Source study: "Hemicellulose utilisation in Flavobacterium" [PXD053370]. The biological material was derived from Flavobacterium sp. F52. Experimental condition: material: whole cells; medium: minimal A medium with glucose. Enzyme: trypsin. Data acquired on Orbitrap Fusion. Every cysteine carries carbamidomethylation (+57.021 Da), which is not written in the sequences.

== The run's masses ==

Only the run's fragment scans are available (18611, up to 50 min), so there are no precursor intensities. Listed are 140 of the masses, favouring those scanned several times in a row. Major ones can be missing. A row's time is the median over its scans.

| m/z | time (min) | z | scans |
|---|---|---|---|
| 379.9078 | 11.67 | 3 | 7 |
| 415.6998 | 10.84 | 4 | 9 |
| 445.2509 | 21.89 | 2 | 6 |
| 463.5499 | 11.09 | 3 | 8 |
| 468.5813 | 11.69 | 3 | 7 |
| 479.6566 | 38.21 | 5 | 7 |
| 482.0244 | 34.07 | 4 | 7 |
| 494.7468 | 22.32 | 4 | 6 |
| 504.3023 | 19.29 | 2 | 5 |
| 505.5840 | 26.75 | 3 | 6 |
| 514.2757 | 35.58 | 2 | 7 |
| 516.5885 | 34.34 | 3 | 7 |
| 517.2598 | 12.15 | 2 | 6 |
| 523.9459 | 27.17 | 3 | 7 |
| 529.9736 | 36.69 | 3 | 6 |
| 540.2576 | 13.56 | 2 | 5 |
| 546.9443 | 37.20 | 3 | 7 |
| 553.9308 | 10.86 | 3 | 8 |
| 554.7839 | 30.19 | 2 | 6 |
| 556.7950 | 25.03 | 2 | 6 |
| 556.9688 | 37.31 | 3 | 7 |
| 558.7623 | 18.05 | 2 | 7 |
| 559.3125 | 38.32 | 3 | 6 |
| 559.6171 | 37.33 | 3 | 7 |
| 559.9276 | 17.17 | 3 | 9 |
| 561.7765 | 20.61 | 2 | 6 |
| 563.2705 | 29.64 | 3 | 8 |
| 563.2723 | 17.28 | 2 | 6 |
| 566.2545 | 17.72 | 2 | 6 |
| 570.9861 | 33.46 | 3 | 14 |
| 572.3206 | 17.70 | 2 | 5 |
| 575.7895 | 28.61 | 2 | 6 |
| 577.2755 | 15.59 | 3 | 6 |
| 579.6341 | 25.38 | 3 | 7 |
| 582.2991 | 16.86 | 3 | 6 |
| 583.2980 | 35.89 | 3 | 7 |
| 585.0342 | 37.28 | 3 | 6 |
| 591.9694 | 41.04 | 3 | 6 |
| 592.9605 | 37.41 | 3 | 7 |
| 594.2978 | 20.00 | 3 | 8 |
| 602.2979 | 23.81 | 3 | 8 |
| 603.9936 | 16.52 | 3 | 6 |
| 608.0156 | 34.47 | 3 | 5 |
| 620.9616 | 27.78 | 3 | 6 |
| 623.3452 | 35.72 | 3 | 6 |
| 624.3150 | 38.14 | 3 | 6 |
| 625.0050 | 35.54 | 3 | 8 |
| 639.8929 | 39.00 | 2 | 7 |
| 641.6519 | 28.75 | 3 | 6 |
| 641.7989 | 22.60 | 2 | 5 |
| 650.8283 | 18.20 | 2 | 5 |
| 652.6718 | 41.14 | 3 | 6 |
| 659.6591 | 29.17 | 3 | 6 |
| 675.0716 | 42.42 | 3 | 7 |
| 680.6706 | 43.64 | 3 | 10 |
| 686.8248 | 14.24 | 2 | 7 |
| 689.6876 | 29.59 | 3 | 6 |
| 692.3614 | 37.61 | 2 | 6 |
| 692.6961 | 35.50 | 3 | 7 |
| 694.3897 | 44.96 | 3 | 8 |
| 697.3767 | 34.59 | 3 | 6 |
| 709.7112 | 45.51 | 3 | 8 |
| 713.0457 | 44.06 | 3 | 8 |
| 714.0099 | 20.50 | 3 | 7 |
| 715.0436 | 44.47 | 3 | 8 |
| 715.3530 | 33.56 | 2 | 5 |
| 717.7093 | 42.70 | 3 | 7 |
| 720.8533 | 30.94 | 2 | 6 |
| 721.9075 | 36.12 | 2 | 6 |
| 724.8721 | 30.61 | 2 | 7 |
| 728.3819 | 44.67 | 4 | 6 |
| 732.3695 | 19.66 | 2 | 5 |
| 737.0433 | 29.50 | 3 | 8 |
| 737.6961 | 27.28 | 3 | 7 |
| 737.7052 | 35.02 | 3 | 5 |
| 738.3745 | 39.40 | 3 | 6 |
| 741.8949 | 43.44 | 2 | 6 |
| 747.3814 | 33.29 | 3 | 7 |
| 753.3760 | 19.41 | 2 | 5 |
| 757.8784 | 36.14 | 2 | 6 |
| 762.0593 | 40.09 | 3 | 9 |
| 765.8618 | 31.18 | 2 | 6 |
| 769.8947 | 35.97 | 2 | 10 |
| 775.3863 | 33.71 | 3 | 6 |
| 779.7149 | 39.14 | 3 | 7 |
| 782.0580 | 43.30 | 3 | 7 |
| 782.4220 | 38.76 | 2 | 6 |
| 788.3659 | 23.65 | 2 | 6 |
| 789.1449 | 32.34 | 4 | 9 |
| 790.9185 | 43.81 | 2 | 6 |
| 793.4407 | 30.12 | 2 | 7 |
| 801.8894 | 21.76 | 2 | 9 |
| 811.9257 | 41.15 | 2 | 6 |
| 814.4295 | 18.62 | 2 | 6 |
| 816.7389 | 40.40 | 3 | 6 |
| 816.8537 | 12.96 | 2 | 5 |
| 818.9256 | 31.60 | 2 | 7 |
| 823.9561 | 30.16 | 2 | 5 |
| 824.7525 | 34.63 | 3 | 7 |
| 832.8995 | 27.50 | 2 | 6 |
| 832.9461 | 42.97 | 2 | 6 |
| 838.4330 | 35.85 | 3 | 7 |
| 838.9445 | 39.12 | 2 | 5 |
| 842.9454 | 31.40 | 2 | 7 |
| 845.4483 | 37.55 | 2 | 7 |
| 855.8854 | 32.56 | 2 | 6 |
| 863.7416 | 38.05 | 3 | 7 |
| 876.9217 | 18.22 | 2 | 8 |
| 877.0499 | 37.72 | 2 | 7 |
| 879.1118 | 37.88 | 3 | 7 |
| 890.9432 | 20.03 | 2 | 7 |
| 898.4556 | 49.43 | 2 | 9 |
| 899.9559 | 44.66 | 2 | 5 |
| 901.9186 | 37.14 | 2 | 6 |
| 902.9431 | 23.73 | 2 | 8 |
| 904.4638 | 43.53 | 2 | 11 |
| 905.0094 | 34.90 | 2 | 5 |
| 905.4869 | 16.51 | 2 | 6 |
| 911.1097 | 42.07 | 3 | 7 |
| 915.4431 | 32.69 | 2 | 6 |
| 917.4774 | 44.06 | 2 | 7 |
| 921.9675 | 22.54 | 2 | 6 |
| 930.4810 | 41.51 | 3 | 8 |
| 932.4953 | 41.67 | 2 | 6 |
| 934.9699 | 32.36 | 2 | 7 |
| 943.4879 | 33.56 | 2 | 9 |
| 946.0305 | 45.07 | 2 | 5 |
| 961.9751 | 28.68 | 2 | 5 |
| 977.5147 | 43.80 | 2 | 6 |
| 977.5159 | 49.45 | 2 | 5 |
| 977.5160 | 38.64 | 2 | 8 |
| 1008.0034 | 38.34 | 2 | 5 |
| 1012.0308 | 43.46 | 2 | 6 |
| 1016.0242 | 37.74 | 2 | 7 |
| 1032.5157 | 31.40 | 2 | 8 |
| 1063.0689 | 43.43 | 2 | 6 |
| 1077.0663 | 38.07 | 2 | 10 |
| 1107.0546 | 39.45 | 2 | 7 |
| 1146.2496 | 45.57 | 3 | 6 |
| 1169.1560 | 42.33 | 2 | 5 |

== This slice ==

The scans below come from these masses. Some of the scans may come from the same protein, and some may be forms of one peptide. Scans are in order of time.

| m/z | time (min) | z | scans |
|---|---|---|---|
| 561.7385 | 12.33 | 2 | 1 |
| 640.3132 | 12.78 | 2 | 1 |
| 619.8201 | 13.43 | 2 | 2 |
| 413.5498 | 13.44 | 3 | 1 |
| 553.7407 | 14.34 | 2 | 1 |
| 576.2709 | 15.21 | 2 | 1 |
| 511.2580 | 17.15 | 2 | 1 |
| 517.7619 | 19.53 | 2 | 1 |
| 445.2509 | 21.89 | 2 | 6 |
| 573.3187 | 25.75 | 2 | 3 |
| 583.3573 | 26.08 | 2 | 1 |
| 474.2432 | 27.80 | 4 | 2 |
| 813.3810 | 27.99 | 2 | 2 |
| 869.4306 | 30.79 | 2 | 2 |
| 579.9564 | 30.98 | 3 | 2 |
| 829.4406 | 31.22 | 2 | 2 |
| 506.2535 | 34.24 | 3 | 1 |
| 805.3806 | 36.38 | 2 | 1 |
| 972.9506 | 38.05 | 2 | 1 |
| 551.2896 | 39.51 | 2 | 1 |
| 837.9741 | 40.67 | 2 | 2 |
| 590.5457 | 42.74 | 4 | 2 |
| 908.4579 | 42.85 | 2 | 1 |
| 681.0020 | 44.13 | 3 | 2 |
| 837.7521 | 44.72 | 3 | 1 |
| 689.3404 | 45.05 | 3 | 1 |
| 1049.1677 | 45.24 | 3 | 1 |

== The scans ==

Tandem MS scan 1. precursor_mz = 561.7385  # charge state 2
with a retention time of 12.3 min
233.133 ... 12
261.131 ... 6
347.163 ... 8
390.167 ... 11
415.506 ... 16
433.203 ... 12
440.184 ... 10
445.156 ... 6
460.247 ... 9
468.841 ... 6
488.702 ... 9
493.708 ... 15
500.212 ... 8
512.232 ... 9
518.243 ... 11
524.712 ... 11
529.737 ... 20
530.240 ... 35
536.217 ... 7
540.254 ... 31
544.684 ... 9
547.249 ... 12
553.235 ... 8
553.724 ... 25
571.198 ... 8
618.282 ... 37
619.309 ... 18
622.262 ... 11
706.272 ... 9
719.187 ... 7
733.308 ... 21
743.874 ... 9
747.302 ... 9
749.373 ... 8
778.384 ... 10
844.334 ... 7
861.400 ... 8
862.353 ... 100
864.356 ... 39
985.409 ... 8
Suggested sequence: M(+15.99)IEDAEADGR
Est. probability: 99%
Marked peaks: 347.163 y3, 547.249 y5, 618.282 y6, 733.308 y7, 862.353 y8, 261.131 b2, 390.167 b3, 844.334 y8-18, 512.232 b5-64, 233.133 a2, 529.737 parent-64^2, 445.156 internal-EDAE

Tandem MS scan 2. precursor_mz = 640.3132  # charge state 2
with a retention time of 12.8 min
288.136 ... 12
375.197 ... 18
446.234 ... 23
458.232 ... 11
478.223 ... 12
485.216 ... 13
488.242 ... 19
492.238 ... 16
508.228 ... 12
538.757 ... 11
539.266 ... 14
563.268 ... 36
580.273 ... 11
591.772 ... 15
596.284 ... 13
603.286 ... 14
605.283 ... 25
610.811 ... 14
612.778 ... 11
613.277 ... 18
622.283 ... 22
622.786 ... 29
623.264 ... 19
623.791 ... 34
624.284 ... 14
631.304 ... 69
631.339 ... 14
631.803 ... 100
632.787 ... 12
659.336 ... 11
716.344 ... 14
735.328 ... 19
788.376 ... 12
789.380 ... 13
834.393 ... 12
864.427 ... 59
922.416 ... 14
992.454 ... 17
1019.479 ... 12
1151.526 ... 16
Suggested sequence: KSFEENVANNK
Est. probability: 99%
Marked peaks: 375.197 y3, 446.234 y4, 659.336 y6, 788.376 y7, 1151.526 y10, 492.238 b4, 735.328 b6, 834.393 b7, 1019.479 b9, 631.304 parent-18^2, 631.803 parent-17^2

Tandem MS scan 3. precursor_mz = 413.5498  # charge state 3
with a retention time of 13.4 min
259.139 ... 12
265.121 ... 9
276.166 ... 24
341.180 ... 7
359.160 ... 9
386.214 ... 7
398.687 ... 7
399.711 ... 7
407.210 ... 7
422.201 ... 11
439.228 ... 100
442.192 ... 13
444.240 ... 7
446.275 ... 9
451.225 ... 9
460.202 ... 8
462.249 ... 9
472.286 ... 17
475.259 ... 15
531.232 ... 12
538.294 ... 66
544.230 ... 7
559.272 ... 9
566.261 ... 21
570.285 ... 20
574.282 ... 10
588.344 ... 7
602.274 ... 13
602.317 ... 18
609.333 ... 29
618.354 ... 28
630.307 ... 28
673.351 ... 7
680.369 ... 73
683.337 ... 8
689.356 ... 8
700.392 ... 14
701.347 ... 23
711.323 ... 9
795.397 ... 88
Suggested sequence: VTDKDAAVYTR
Est. probability: 99%
Marked peaks: 276.166 y2, 439.228 y3, 538.294 y4, 609.333 y5, 680.369 y6, 795.397 y7, 462.249 y8^2, 570.285 y10^2, 444.240 b4, 559.272 b5, 630.307 b6, 701.347 b7, 259.139 y2-17, 422.201 y3-17, 683.337 b7-18, 673.351 a7, 460.202 internal-TDKD

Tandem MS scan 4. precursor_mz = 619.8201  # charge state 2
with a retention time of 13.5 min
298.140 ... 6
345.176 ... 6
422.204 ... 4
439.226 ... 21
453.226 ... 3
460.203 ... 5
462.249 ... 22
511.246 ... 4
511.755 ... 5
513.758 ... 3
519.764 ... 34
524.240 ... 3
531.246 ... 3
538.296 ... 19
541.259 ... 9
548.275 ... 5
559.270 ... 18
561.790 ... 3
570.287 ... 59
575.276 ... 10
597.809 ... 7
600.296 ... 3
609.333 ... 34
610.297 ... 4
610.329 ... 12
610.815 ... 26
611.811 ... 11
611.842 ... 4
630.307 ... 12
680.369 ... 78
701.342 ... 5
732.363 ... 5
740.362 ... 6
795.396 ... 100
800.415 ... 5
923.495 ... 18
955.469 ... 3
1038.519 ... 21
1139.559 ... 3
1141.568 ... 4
Same neutral mass as scan 3, at another charge and at about the same time. Recurring here: that scan's b7, y3, y4, y5, y6, y7, y8^2 and y10^2.
Suggested sequence: VTDKDAAVYTR
Est. probability: 99%
Marked peaks: 439.226 y3, 538.296 y4, 609.333 y5, 680.369 y6, 795.396 y7, 923.495 y8, 462.249 y8^2, 1038.519 y9, 519.764 y9^2, 1139.559 y10, 570.287 y10^2, 559.270 b5, 630.307 b6, 701.342 b7, 800.415 b8, 422.204 y3-17, 511.246 y9-17^2, 298.140 b3-18, 541.259 b5-18, 610.815 parent-18^2, 345.176 internal-TDK, 460.203 internal-TDKD

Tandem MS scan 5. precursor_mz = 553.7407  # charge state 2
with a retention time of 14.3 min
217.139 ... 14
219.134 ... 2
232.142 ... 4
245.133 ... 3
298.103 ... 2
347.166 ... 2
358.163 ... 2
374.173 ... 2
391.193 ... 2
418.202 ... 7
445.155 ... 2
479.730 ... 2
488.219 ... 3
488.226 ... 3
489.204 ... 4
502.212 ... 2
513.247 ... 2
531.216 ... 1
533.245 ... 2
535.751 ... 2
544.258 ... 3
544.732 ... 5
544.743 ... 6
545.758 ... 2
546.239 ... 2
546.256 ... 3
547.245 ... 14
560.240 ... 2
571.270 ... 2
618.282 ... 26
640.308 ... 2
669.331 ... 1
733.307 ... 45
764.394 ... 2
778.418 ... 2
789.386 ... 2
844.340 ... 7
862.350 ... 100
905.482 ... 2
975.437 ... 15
Compared with scan 1, this peptide measures about 16.00 Da lighter. Recurring here: scan 1's y3, y5, y6, y7 and y8. Shifted by that mass: that scan's b2 to 245.133, b3 to 374.173.
Suggested sequence: MIEDAEADGR
Est. probability: 99%
Marked peaks: 232.142 y2, 347.166 y3, 418.202 y4, 547.245 y5, 618.282 y6, 733.307 y7, 862.350 y8, 975.437 y9, 488.226 y9^2, 245.133 b2, 374.173 b3, 489.204 b4, 560.240 b5, 844.340 y8-18, 217.139 a2, 544.743 parent-18^2, 358.163 internal-IED, 445.155 internal-EDAE

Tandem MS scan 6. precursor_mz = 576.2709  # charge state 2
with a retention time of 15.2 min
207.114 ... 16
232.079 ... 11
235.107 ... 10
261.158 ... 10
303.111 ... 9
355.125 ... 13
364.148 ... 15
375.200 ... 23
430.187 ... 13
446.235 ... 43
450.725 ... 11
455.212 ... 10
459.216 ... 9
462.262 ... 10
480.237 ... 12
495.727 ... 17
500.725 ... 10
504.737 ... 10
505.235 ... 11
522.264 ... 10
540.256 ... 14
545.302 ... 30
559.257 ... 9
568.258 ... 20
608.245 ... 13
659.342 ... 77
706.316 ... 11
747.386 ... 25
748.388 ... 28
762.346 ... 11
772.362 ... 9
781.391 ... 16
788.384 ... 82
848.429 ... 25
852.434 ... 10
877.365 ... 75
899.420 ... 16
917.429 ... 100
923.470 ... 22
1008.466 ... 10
Relative to scan 2, the neutral mass is about 128.08 Da lighter. The peaks in common include that scan's y3, y4, y6 and y7. Moved by the same mass: that scan's b4 to 364.148 (b3 here), b7 to 706.316 (b6 here).
Suggested sequence: SFEENVANNK
Est. probability: 99%
Marked peaks: 261.158 y2, 375.200 y3, 446.235 y4, 545.302 y5, 659.342 y6, 788.384 y7, 917.429 y8, 459.216 y8^2, 235.107 b2, 364.148 b3, 706.316 b6, 899.420 y8-18, 207.114 a2

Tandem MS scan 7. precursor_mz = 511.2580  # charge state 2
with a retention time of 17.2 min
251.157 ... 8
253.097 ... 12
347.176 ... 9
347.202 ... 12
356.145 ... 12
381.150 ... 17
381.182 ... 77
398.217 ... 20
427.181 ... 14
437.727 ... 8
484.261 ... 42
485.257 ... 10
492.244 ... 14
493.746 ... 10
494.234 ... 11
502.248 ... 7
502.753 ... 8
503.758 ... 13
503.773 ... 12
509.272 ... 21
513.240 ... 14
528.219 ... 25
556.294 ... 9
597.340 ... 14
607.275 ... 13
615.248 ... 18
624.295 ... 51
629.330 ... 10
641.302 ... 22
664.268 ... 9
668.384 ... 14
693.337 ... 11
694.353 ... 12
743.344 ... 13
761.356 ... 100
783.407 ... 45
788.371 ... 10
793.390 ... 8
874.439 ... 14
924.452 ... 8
Suggested sequence: FLHDQFSK
Est. probability: 99%
Marked peaks: 509.272 y4, 624.295 y5, 761.356 y6, 381.182 y6^2, 874.439 y7, 437.727 y7^2, 398.217 b3, 513.240 b4, 641.302 b5, 788.371 b6, 492.244 y4-17, 607.275 y5-17, 743.344 y6-18, 502.248 parent-18^2, 381.150 internal-HDQ, 494.234 internal-LHDQ, 528.219 internal-HDQF, 502.753 parent-18^2 M+1

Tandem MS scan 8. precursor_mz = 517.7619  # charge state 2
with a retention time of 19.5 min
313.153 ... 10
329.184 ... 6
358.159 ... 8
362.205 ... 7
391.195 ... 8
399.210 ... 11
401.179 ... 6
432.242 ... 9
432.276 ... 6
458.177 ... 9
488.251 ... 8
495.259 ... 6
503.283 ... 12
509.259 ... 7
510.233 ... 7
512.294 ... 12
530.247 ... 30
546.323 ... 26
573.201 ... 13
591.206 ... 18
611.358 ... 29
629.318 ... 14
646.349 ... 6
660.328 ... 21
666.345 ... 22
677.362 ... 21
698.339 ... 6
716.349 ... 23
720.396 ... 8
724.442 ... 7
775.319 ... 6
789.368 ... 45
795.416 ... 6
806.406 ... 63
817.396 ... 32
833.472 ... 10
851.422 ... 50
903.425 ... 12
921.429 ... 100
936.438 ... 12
Suggested sequence: IDEMNTLAK
Est. probability: 99%
Marked peaks: 432.276 y4, 546.323 y5, 677.362 y6, 806.406 y7, 921.429 y8, 358.159 b3, 903.425 y8-18, 329.184 internal-NTL

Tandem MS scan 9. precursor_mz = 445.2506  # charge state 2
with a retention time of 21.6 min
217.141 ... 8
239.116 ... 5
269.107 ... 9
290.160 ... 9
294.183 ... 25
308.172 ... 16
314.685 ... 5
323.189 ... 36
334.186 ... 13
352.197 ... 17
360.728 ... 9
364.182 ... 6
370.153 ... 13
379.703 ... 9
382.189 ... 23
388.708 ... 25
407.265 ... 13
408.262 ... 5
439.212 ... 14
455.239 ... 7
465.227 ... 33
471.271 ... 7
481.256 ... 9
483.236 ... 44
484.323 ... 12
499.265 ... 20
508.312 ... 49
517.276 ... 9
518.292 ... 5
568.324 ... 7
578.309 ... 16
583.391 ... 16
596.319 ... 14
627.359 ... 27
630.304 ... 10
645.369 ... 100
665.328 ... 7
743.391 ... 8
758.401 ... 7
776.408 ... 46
Suggested sequence: LMHTIFK
Est. probability: 99%
Marked peaks: 294.183 y2, 407.265 y3, 508.312 y4, 645.369 y5, 323.189 y5^2, 776.408 y6, 388.708 y6^2, 382.189 b3, 483.236 b4, 596.319 b5, 743.391 b6, 627.359 y5-18, 758.401 y6-18, 379.703 y6-18^2, 364.182 b3-18, 465.227 b4-18, 578.309 b5-18, 455.239 a4, 568.324 a5, 269.107 internal-MH, 334.186 internal-HTI-18, 352.197 internal-HTI, 370.153 internal-MHT, 499.265 internal-HTIF

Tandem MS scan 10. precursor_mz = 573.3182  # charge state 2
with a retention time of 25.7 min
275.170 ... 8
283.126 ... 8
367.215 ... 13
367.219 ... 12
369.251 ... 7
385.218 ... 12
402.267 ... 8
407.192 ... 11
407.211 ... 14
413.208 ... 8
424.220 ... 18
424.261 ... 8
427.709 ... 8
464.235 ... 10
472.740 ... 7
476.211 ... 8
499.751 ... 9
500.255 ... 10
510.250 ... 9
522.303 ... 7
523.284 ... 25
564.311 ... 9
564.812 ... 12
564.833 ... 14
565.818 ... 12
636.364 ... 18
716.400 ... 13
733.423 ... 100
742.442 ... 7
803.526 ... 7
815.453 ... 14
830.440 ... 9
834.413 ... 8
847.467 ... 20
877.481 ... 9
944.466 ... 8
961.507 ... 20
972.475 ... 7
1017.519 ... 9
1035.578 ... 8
Suggested sequence: IANNPLVNYK
Est. probability: 99%
Marked peaks: 424.220 y3, 523.284 y4, 636.364 y5, 733.423 y6, 367.215 y6^2, 847.467 y7, 961.507 y8, 413.208 b4, 407.192 y3-17, 716.400 y6-17, 830.440 y7-17, 944.466 y8-17, 472.740 y8-17^2, 385.218 a4, 564.311 parent-18^2, 564.812 parent-17^2

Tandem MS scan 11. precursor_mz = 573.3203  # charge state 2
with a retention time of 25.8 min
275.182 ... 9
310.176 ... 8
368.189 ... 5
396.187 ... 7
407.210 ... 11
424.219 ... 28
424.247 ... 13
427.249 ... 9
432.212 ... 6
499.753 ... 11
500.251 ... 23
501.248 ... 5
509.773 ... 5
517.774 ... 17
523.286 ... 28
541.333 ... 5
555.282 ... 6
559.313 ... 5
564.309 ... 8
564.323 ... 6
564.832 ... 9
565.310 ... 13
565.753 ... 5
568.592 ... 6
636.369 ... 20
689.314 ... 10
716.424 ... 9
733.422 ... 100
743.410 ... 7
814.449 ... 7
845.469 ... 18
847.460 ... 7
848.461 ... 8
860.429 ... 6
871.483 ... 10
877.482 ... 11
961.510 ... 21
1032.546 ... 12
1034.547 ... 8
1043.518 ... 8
Same precursor as scan 10 and at about the same time. The peaks in common include that scan's y3, y4, y5, y6, y7 and y8.
Suggested sequence: IANNPLVNYK
Est. probability: 99%
Marked peaks: 310.176 y2, 424.219 y3, 523.286 y4, 636.369 y5, 733.422 y6, 847.460 y7, 961.510 y8, 1032.546 y9, 396.187 b4-17, 564.309 parent-18^2, 848.461 y7 M+1

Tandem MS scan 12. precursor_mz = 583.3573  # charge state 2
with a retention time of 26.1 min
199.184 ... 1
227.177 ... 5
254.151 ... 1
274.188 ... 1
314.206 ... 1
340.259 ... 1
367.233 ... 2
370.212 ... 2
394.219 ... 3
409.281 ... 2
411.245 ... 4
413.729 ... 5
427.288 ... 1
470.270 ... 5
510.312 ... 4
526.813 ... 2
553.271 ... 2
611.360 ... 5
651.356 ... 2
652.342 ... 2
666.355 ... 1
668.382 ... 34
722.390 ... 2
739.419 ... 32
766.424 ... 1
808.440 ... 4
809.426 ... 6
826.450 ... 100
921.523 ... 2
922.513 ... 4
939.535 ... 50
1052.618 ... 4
Suggested sequence: LLISAGTVHVR
Est. probability: 99%
Marked peaks: 274.188 y2, 411.245 y3, 510.312 y4, 611.360 y5, 668.382 y6, 739.419 y7, 370.212 y7^2, 826.450 y8, 413.729 y8^2, 939.535 y9, 470.270 y9^2, 1052.618 y10, 526.813 y10^2, 227.177 b2, 340.259 b3, 427.288 b4, 394.219 y3-17, 651.356 y6-17, 722.390 y7-17, 808.440 y8-18, 809.426 y8-17, 921.523 y9-18, 922.513 y9-17, 409.281 b4-18, 314.206 internal-LIS

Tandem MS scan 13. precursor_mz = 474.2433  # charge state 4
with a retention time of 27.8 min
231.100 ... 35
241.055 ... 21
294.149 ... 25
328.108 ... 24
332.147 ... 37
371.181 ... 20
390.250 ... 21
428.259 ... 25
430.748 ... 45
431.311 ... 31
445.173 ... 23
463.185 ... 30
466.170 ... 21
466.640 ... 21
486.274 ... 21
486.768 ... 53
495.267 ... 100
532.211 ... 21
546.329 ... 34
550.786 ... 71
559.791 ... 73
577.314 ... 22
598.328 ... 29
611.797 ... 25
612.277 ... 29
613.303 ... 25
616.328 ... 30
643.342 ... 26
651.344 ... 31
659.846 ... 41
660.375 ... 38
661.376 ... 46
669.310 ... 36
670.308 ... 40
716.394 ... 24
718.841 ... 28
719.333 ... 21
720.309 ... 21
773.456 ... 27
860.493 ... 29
Suggested sequence: TETMISLEESINDKKR
Est. probability: 99%
Marked peaks: 431.311 y3, 546.329 y4, 660.375 y5, 773.456 y6, 860.493 y7, 430.748 y7^2, 495.267 y8^2, 559.791 y9^2, 616.328 y10^2, 659.846 y11^2, 716.394 y12^2, 231.100 b2, 332.147 b3, 463.185 b4, 643.342 y5-17, 486.274 y8-18^2, 486.768 y8-17^2, 550.786 y9-18^2, 651.344 y11-17^2, 445.173 b4-18

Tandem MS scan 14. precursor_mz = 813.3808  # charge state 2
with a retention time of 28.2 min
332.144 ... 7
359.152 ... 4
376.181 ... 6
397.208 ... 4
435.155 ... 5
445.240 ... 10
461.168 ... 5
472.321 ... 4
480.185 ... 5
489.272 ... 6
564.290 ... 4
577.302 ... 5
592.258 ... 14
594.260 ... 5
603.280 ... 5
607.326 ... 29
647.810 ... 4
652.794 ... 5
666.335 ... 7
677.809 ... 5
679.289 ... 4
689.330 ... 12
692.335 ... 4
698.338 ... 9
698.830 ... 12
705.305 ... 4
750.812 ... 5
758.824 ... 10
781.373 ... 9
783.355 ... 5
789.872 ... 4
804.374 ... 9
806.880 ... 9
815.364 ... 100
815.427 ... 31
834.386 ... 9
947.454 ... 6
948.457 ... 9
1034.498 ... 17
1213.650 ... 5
Suggested sequence: TETM(+15.99)ISLEESINDK
Est. probability: 99%
Marked peaks: 376.181 y3, 489.272 y4, 834.386 y7, 947.454 y8, 1034.498 y9, 647.810 y11^2, 698.338 y12^2, 332.144 b3, 592.258 b5, 679.289 b6, 359.152 y3-17, 666.335 y12-64^2, 689.330 y12-18^2, 461.168 b4-18, 804.374 parent-18^2

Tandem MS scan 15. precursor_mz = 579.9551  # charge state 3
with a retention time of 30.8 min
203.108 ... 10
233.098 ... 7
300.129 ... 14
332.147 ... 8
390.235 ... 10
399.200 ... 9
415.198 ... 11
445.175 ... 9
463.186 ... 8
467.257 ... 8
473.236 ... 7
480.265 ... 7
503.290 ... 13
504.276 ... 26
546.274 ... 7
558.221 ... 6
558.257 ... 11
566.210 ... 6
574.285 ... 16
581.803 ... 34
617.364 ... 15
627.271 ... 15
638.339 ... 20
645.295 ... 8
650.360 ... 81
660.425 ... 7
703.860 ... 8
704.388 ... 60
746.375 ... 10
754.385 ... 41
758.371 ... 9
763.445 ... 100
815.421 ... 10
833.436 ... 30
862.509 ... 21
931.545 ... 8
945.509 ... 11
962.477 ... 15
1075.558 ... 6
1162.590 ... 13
Against scan 13, the neutral mass is about 156.10 Da lighter. The peaks in common include that scan's b3 and b4. Shifted by that mass, divided by the ion's charge: scan 13's y4 to 390.235 (y3 here), y5 to 504.276 (y4 here), y6 to 617.364 (y5 here), y7 to 704.388 (y6 here), y11^2 to 581.803 (y10^2 here).
Suggested sequence: TETMISLEESINDKK
Est. probability: 99%
Marked peaks: 390.235 y3, 504.276 y4, 617.364 y5, 704.388 y6, 833.436 y7, 962.477 y8, 1075.558 y9, 1162.590 y10, 581.803 y10^2, 638.339 y11^2, 703.860 y12^2, 754.385 y13^2, 546.274 y14^3, 332.147 b3, 463.186 b4, 815.421 y7-18, 473.236 y8-17^2, 445.175 b4-18, 558.257 b5-18, 645.295 b6-18, 758.371 b7-18, 574.285 parent-17^3

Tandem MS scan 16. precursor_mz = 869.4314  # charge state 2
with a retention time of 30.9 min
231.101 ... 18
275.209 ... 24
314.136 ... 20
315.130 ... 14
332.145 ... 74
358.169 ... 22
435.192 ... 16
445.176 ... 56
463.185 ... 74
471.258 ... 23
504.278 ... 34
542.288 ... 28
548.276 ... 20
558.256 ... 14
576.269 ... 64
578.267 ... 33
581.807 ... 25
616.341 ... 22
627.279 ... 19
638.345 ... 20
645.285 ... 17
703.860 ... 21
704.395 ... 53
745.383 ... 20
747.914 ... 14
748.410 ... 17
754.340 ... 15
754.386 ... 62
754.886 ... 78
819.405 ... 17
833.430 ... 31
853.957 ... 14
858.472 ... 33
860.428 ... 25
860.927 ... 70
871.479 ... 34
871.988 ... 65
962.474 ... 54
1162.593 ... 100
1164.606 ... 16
The same neutral mass as scan 15, at another charge and at about the same time. Recurring here: that scan's y6, y7, y8, y10, y10^2, y11^2, y12^2 and y13^2.
Suggested sequence: TETMISLEESINDKK
Est. probability: 99%
Marked peaks: 275.209 y2, 504.278 y4, 704.395 y6, 833.430 y7, 962.474 y8, 1162.593 y10, 581.807 y10^2, 638.345 y11^2, 703.860 y12^2, 754.386 y13^2, 231.101 b2, 332.145 b3, 463.185 b4, 576.269 b5, 745.383 y13-18^2, 314.136 b3-18, 445.176 b4-18, 558.256 b5-18, 645.285 b6-18, 435.192 a4, 548.276 a5, 860.428 parent-18^2, 860.927 parent-17^2, 358.169 internal-NDK, 471.258 internal-INDK, 754.886 y13^2 M+1

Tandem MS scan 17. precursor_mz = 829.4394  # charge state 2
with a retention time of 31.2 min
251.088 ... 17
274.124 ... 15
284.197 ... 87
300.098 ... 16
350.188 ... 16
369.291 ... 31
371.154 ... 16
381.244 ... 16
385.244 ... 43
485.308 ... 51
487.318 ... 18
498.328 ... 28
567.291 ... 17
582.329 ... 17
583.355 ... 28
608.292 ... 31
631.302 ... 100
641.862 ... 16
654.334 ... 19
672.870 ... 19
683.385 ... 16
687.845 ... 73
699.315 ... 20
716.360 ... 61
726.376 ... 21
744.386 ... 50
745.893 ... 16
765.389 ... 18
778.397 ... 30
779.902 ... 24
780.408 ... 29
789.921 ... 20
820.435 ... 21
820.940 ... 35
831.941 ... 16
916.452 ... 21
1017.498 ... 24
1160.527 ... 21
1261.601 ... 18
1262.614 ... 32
Suggested sequence: VALITGSTHGLGMAMAK
Est. probability: 90%
Marked peaks: 608.292 y6, 778.397 y8, 1261.601 y13, 631.302 y13^2, 687.845 y14^2, 744.386 y15^2, 779.902 y16^2, 284.197 b3, 498.328 b5, 820.435 parent-18^2, 820.940 parent-17^2, 385.244 internal-LITG, 780.408 y16^2 M+1

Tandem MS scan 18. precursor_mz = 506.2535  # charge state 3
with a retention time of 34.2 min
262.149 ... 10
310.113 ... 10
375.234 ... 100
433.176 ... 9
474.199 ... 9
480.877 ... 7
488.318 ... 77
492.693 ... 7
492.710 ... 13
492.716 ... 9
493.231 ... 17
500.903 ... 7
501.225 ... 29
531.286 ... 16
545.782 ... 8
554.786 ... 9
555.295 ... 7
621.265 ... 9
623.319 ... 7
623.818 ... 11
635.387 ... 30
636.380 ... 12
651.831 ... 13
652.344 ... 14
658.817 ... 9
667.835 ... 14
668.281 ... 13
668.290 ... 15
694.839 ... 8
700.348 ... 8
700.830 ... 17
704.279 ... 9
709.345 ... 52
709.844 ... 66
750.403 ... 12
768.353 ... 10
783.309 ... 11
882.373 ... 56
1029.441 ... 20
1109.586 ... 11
Suggested sequence: VDGHPFNDFIISR
Est. probability: 99%
Marked peaks: 262.149 y2, 375.234 y3, 488.318 y4, 635.387 y5, 750.403 y6, 554.786 y9^2, 623.319 y10^2, 651.831 y11^2, 709.345 y12^2, 882.373 b8, 1029.441 b9, 545.782 y9-18^2, 700.348 y12-18^2, 700.830 y12-17^2, 433.176 b8-17^2, 310.113 internal-DGH, 474.199 internal-PFND, 621.265 internal-PFNDF, 623.818 y10^2 M+1, 709.844 y12^2 M+1

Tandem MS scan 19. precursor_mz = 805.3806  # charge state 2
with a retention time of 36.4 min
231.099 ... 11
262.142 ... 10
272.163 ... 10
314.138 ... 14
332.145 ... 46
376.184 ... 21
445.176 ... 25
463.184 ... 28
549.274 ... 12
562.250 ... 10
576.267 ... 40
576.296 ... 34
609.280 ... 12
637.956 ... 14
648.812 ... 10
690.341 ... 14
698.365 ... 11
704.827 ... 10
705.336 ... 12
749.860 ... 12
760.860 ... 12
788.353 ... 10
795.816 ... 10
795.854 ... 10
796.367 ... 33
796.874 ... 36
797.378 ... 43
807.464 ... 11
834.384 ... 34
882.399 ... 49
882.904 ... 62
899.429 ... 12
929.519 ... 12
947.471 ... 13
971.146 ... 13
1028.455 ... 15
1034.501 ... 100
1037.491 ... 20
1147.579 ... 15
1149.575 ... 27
Against scan 14, this peptide measures about 16.00 Da lighter. The peaks in common include scan 14's b3, y3, y7, y8 and y9. Moved by the same mass, divided by the ion's charge: that scan's b5 to 576.267, y12^2 to 690.341.
Suggested sequence: TETMISLEESINDK
Est. probability: 99%
Marked peaks: 262.142 y2, 376.184 y3, 576.296 y5, 705.336 y6, 834.384 y7, 947.471 y8, 1034.501 y9, 1147.579 y10, 690.341 y12^2, 231.099 b2, 332.145 b3, 463.184 b4, 576.267 b5, 314.138 b3-18, 445.176 b4-18, 796.367 parent-18^2, 796.874 parent-17^2, 797.378 parent-17^2 M+1

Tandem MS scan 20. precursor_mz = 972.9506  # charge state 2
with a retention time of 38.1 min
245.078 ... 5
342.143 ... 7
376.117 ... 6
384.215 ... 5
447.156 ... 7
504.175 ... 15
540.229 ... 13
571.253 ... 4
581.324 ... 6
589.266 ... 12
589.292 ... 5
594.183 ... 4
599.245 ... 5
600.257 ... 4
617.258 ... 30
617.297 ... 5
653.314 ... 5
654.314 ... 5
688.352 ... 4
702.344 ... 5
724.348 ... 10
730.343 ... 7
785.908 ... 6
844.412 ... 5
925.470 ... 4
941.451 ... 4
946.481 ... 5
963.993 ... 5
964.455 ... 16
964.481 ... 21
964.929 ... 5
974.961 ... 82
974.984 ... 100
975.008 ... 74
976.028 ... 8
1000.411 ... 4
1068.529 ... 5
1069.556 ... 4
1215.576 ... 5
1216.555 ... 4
Suggested sequence: MEDAGIIM(+15.99)GSSLALDYDK
Est. probability: 99%
Marked peaks: 540.229 y4, 653.314 y5, 724.348 y6, 1068.529 y10, 376.117 b3, 447.156 b4, 504.175 b5, 617.258 b6, 730.343 b7, 599.245 b6-18, 589.266 a6, 702.344 a7

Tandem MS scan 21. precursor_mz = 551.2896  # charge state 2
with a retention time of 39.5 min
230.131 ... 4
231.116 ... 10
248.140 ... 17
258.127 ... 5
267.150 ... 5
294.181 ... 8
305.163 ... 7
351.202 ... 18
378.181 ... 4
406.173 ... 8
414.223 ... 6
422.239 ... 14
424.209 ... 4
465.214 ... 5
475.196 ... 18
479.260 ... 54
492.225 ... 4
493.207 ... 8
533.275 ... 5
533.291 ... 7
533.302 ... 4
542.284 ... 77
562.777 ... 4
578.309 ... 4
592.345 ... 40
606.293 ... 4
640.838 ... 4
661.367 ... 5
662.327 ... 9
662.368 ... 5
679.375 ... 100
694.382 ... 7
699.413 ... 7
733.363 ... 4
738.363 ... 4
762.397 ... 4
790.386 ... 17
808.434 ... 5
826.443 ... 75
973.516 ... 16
Suggested sequence: QFFSLGAGFK
Est. probability: 99%
Marked peaks: 294.181 y2, 351.202 y3, 422.239 y4, 479.260 y5, 592.345 y6, 679.375 y7, 826.443 y8, 973.516 y9, 661.367 y7-18, 808.434 y8-18, 406.173 b3-17, 492.225 b4-18, 493.207 b4-17, 606.293 b5-17, 662.327 b6-18, 733.363 b7-18, 790.386 b8-18, 248.140 a2, 542.284 parent-18^2

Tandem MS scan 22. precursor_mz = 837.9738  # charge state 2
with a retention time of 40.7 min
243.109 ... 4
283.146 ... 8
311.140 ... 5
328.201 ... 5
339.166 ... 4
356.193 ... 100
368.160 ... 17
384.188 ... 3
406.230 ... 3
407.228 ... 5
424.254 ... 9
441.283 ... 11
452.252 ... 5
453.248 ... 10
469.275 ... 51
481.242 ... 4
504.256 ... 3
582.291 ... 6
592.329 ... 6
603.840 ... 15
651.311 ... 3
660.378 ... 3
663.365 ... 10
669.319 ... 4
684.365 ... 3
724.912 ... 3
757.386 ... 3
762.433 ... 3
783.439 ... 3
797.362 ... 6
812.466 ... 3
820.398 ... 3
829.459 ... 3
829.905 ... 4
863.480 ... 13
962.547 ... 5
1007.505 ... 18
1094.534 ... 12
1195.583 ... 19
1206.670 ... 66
Suggested sequence: INQIPFVTVASVTTGK
Est. probability: 99%
Marked peaks: 406.230 y4, 592.329 y6, 663.365 y7, 762.433 y8, 863.480 y9, 962.547 y10, 1206.670 y12, 603.840 y12^2, 660.378 y13^2, 356.193 b3, 469.275 b4, 812.466 b7, 339.166 b3-17, 452.252 b4-17, 441.283 a4, 829.459 parent-17^2, 243.109 internal-NQ, 453.248 internal-NQIP

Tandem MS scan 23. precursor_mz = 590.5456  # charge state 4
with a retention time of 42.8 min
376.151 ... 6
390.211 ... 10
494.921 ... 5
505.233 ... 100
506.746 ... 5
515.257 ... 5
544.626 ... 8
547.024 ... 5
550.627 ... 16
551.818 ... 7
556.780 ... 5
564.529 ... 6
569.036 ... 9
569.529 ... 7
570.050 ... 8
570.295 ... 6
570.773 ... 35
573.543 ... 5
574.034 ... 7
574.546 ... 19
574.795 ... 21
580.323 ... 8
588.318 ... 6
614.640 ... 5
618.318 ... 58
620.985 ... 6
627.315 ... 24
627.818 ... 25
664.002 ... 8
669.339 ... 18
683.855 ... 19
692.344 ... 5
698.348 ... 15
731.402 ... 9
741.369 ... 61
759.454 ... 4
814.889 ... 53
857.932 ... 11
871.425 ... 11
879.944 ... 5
Suggested sequence: FRLDEVDHQILDM(+15.99)LIDNTR
Est. probability: 99%
Marked peaks: 390.211 y3, 505.233 y4, 618.318 y5, 731.402 y6, 506.746 b8^2, 570.773 b9^2, 627.315 b10^2, 683.855 b11^2, 741.369 b12^2, 814.889 b13^2, 871.425 b14^2, 515.257 b4-17, 574.546 parent-64^4, 376.151 internal-LDM(+15.99), 574.795 parent-64^4 M+1, 627.818 b10^2 M+1

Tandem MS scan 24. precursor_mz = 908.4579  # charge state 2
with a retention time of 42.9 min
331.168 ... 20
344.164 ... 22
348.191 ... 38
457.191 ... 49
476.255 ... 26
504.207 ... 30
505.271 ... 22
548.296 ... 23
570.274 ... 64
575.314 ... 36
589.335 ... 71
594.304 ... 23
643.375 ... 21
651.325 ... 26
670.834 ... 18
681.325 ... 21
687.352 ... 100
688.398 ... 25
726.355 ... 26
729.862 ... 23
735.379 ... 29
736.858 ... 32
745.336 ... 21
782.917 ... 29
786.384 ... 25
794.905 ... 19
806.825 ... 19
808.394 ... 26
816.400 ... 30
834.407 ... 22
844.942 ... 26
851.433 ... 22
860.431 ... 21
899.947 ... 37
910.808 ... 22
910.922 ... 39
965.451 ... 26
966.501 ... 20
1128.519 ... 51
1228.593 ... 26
Suggested sequence: AIYQIVYDAQEEVFK
Est. probability: 99%
Marked peaks: 651.325 y5, 965.451 y8, 1128.519 y9, 670.834 y11^2, 816.400 y13^2, 348.191 b3, 476.255 b4, 589.335 b5, 688.398 b6, 966.501 b8, 505.271 y4-17, 726.355 y12-17^2, 899.947 parent-17^2

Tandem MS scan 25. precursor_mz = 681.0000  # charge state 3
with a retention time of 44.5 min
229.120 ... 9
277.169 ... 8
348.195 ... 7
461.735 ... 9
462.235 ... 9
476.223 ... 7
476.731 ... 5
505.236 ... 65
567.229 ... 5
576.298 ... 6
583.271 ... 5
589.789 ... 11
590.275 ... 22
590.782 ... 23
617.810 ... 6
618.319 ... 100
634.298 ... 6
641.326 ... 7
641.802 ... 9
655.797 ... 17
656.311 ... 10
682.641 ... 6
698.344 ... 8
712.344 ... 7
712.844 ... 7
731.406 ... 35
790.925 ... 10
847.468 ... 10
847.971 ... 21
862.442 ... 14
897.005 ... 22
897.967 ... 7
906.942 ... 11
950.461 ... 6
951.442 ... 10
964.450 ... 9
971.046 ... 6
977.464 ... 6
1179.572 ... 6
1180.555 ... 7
Compared with scan 23, this peptide measures about 318.18 Da lighter. The peaks in common include that scan's y4, y5 and y6. Shifted by that mass, divided by the ion's charge: that scan's b13^2 to 655.797 (b11^2 here), b14^2 to 712.344 (b12^2 here).
Suggested sequence: LDEVDHQ(+0.98)ILDMLIDNTR
Est. probability: 90%
Marked peaks: 505.236 y4, 618.319 y5, 731.406 y6, 862.442 y7, 977.464 y8, 906.942 y15^2, 964.450 y16^2, 229.120 b2, 951.442 b8, 476.223 b8^2, 1179.572 b10, 590.275 b10^2, 655.797 b11^2, 712.344 b12^2, 590.782 b10^2 M+1, 712.844 b12^2 M+1

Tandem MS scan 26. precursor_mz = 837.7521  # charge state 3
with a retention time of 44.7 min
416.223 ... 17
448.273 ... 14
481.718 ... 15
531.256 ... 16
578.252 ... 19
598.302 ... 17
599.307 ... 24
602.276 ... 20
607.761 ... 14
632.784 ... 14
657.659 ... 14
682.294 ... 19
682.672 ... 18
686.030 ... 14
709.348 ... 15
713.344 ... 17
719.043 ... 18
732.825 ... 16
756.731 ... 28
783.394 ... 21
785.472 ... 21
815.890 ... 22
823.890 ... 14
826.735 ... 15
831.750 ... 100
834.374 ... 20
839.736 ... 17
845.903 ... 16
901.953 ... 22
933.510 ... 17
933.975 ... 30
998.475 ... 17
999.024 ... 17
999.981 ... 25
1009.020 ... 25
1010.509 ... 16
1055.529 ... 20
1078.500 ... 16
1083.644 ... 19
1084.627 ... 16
Suggested sequence: EDIHTLITSIDNVADYLHGAASR
Est. probability: 60%
Marked peaks: 598.302 y6, 901.953 y17^2, 1009.020 y19^2, 709.348 b6, 1010.509 b9, 578.252 b5-18, 831.750 parent-18^3

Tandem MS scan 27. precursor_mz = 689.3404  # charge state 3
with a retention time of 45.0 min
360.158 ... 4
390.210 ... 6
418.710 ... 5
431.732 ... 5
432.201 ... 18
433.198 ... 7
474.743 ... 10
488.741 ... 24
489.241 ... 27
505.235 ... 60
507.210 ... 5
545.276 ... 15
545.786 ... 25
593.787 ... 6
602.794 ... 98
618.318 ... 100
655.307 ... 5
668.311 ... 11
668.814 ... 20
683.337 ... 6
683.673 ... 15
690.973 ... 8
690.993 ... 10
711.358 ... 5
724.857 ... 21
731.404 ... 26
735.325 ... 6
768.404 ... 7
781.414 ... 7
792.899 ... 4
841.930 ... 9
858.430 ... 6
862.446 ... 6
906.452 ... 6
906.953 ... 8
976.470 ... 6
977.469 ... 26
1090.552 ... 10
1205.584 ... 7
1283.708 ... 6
Compared with scan 25, this peptide measures about 25.02 Da heavier. The peaks in common include scan 25's y4, y5, y6, y7 and y8. Shifted by that mass, divided by the ion's charge: that scan's b8 to 976.470, b8^2 to 488.741, b10^2 to 602.794, b11^2 to 668.311, b12^2 to 724.857.
Suggested sequence: (+26.02)-LDEVDHQILDMLIDNTR
Est. probability: 70%
Marked peaks: 390.210 y3, 505.235 y4, 618.318 y5, 731.404 y6, 862.446 y7, 431.732 y7^2, 977.469 y8, 489.241 y8^2, 1090.552 y9, 545.786 y9^2, 841.930 y14^2, 906.452 y15^2, 735.325 b6, 432.201 b7^2, 976.470 b8, 488.741 b8^2, 545.276 b9^2, 602.794 b10^2, 668.311 b11^2, 724.857 b12^2, 593.787 b10-18^2, 683.337 parent-18^3, 683.673 parent-17^3, 360.158 internal-LDM, 906.953 y15^2 M+1

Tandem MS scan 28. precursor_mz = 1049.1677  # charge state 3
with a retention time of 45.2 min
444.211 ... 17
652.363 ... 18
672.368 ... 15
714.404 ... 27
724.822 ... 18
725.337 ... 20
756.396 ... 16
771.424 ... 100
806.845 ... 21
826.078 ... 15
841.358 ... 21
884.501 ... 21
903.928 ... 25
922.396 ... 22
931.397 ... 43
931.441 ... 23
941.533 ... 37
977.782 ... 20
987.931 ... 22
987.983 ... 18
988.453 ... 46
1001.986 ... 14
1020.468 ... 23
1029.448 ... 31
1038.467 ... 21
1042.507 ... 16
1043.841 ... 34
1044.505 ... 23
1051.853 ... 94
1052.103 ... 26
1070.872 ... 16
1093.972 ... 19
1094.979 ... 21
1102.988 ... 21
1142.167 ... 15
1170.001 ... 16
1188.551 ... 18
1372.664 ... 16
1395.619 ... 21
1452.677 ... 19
Suggested sequence: YHETGIFDENEIYSYITEGIGEDILPK
Est. probability: 90%
Marked peaks: 714.404 y6, 771.424 y7, 884.501 y8, 941.533 y9, 724.822 b12^2, 931.397 b15^2, 987.931 b16^2, 1038.467 b17^2, 1102.988 b18^2, 841.358 b14-17^2, 922.396 b15-18^2, 1029.448 b17-18^2, 1093.972 b18-18^2

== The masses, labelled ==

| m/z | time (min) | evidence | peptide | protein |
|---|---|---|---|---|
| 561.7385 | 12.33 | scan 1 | M(+15.99)IEDAEADGR | Cystathionine beta-synthase (A0AAC9CZC2) |
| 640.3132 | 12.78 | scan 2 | KSFEENVANNK | thyA2 |
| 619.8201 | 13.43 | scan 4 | VTDKDAAVYTR | Cystathionine beta-synthase (A0AAC9CZC2) |
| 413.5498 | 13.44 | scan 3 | VTDKDAAVYTR | Cystathionine beta-synthase (A0AAC9CZC2) |
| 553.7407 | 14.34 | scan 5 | MIEDAEADGR | Cystathionine beta-synthase (A0AAC9CZC2) |
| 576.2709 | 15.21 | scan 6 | SFEENVANNK | thyA2 |
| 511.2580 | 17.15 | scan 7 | FLHDQFSK | - |
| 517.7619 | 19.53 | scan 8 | IDEMNTLAK | Alpha/beta hydrolase (A0ABY0LG76) |
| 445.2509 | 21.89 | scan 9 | LMHTIFK | AsnC family transcriptional regulator (A0A1G5FPL7) |
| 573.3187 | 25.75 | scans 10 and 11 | IANNPLVNYK | Alpha/beta hydrolase (A0ABY0LG76) |
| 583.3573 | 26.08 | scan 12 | LLISAGTVHVR | AsnC family transcriptional regulator (A0A1G5FPL7) |
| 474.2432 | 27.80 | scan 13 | TETMISLEESINDKKR | AsnC family transcriptional regulator (A0A1G5FPL7) |
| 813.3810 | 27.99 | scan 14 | TETM(+15.99)ISLEESINDK | AsnC family transcriptional regulator (A0A1G5FPL7) |
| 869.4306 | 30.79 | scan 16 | TETMISLEESINDKK | AsnC family transcriptional regulator (A0A1G5FPL7) |
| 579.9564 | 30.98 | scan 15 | TETMISLEESINDKK | AsnC family transcriptional regulator (A0A1G5FPL7) |
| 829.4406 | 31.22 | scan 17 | VALITGSTHGLGMAMAK | Gluconate 5-dehydrogenase (A0ABY0M2J4) |
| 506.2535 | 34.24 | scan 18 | VDGHPFNDFIISR | Gluconate 5-dehydrogenase (A0ABY0M2J4) |
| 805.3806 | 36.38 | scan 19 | TETMISLEESINDK | AsnC family transcriptional regulator (A0A1G5FPL7) |
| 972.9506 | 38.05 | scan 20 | MEDAGIIM(+15.99)GSSLALDYDK | AsnC family transcriptional regulator (A0A1G5FPL7) |
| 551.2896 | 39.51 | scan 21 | QFFSLGAGFK | Type IX secretion system protein PorV domain-containing protein (A0AAC9D017) |
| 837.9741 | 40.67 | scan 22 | INQIPFVTVASVTTGK | AsnC family transcriptional regulator (A0A1G5FPL7) |
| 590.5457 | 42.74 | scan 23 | FRLDEVDHQILDM(+15.99)LIDNTR | AsnC family transcriptional regulator (A0A1G5FPL7) |
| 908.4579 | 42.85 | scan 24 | AIYQIVYDAQEEVFK | Xaa-Pro aminopeptidase (A0ABY0M033) |
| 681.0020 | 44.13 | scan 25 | LDEVDHQ(+0.98)ILDMLIDNTR | AsnC family transcriptional regulator (A0A1G5FPL7) |
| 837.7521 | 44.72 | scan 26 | EDIHTLITSIDNVADYLHGAASR (uncertain) | - |
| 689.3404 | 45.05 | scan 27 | (+26.02)-LDEVDHQILDMLIDNTR (uncertain) | AsnC family transcriptional regulator (A0A1G5FPL7), if the peptide is right |
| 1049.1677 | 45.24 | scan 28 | YHETGIFDENEIYSYITEGIGEDILPK | Cystathionine beta-synthase (A0AAC9CZC2) |

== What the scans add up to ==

- Scans 1, 3, 4, 5 and 28: 3 peptides of Cystathionine beta-synthase (cbs_2, A0AAC9CZC2, Flavobacterium anhuiense). These scans cover residues 51-60, 215-241 and 254-264 of its 453 residues.
- Scans 2 and 6: 2 peptides of Thymidylate synthase (thyA2, A0AAC9CY41, Flavobacterium anhuiense). These scans cover residues 140-150 of its 283 residues.
- Scans 8, 10 and 11: 2 peptides of Alpha/beta hydrolase (SAMN02927916_1056, A0ABY0LG76, Flavobacterium anhuiense). These scans cover residues 220-229 and 377-385 of its 388 residues.
- Scans 9, 12, 13, 14, 15, 16, 19, 20, 22, 23 and 25: 9 peptides of AsnC family transcriptional regulator (asnC_4, A0A1G5FPL7, Flavobacterium anhuiense). These scans cover residues 4-22, 32-42, 46-63, 89-104 and 135-157 of its 159 residues. Scan 27 may belong here too.
- Scans 17 and 18: 2 peptides of Gluconate 5-dehydrogenase (SAMN02927916_4170, A0ABY0M2J4, Flavobacterium anhuiense). These scans cover residues 11-27 and 202-214 of its 263 residues.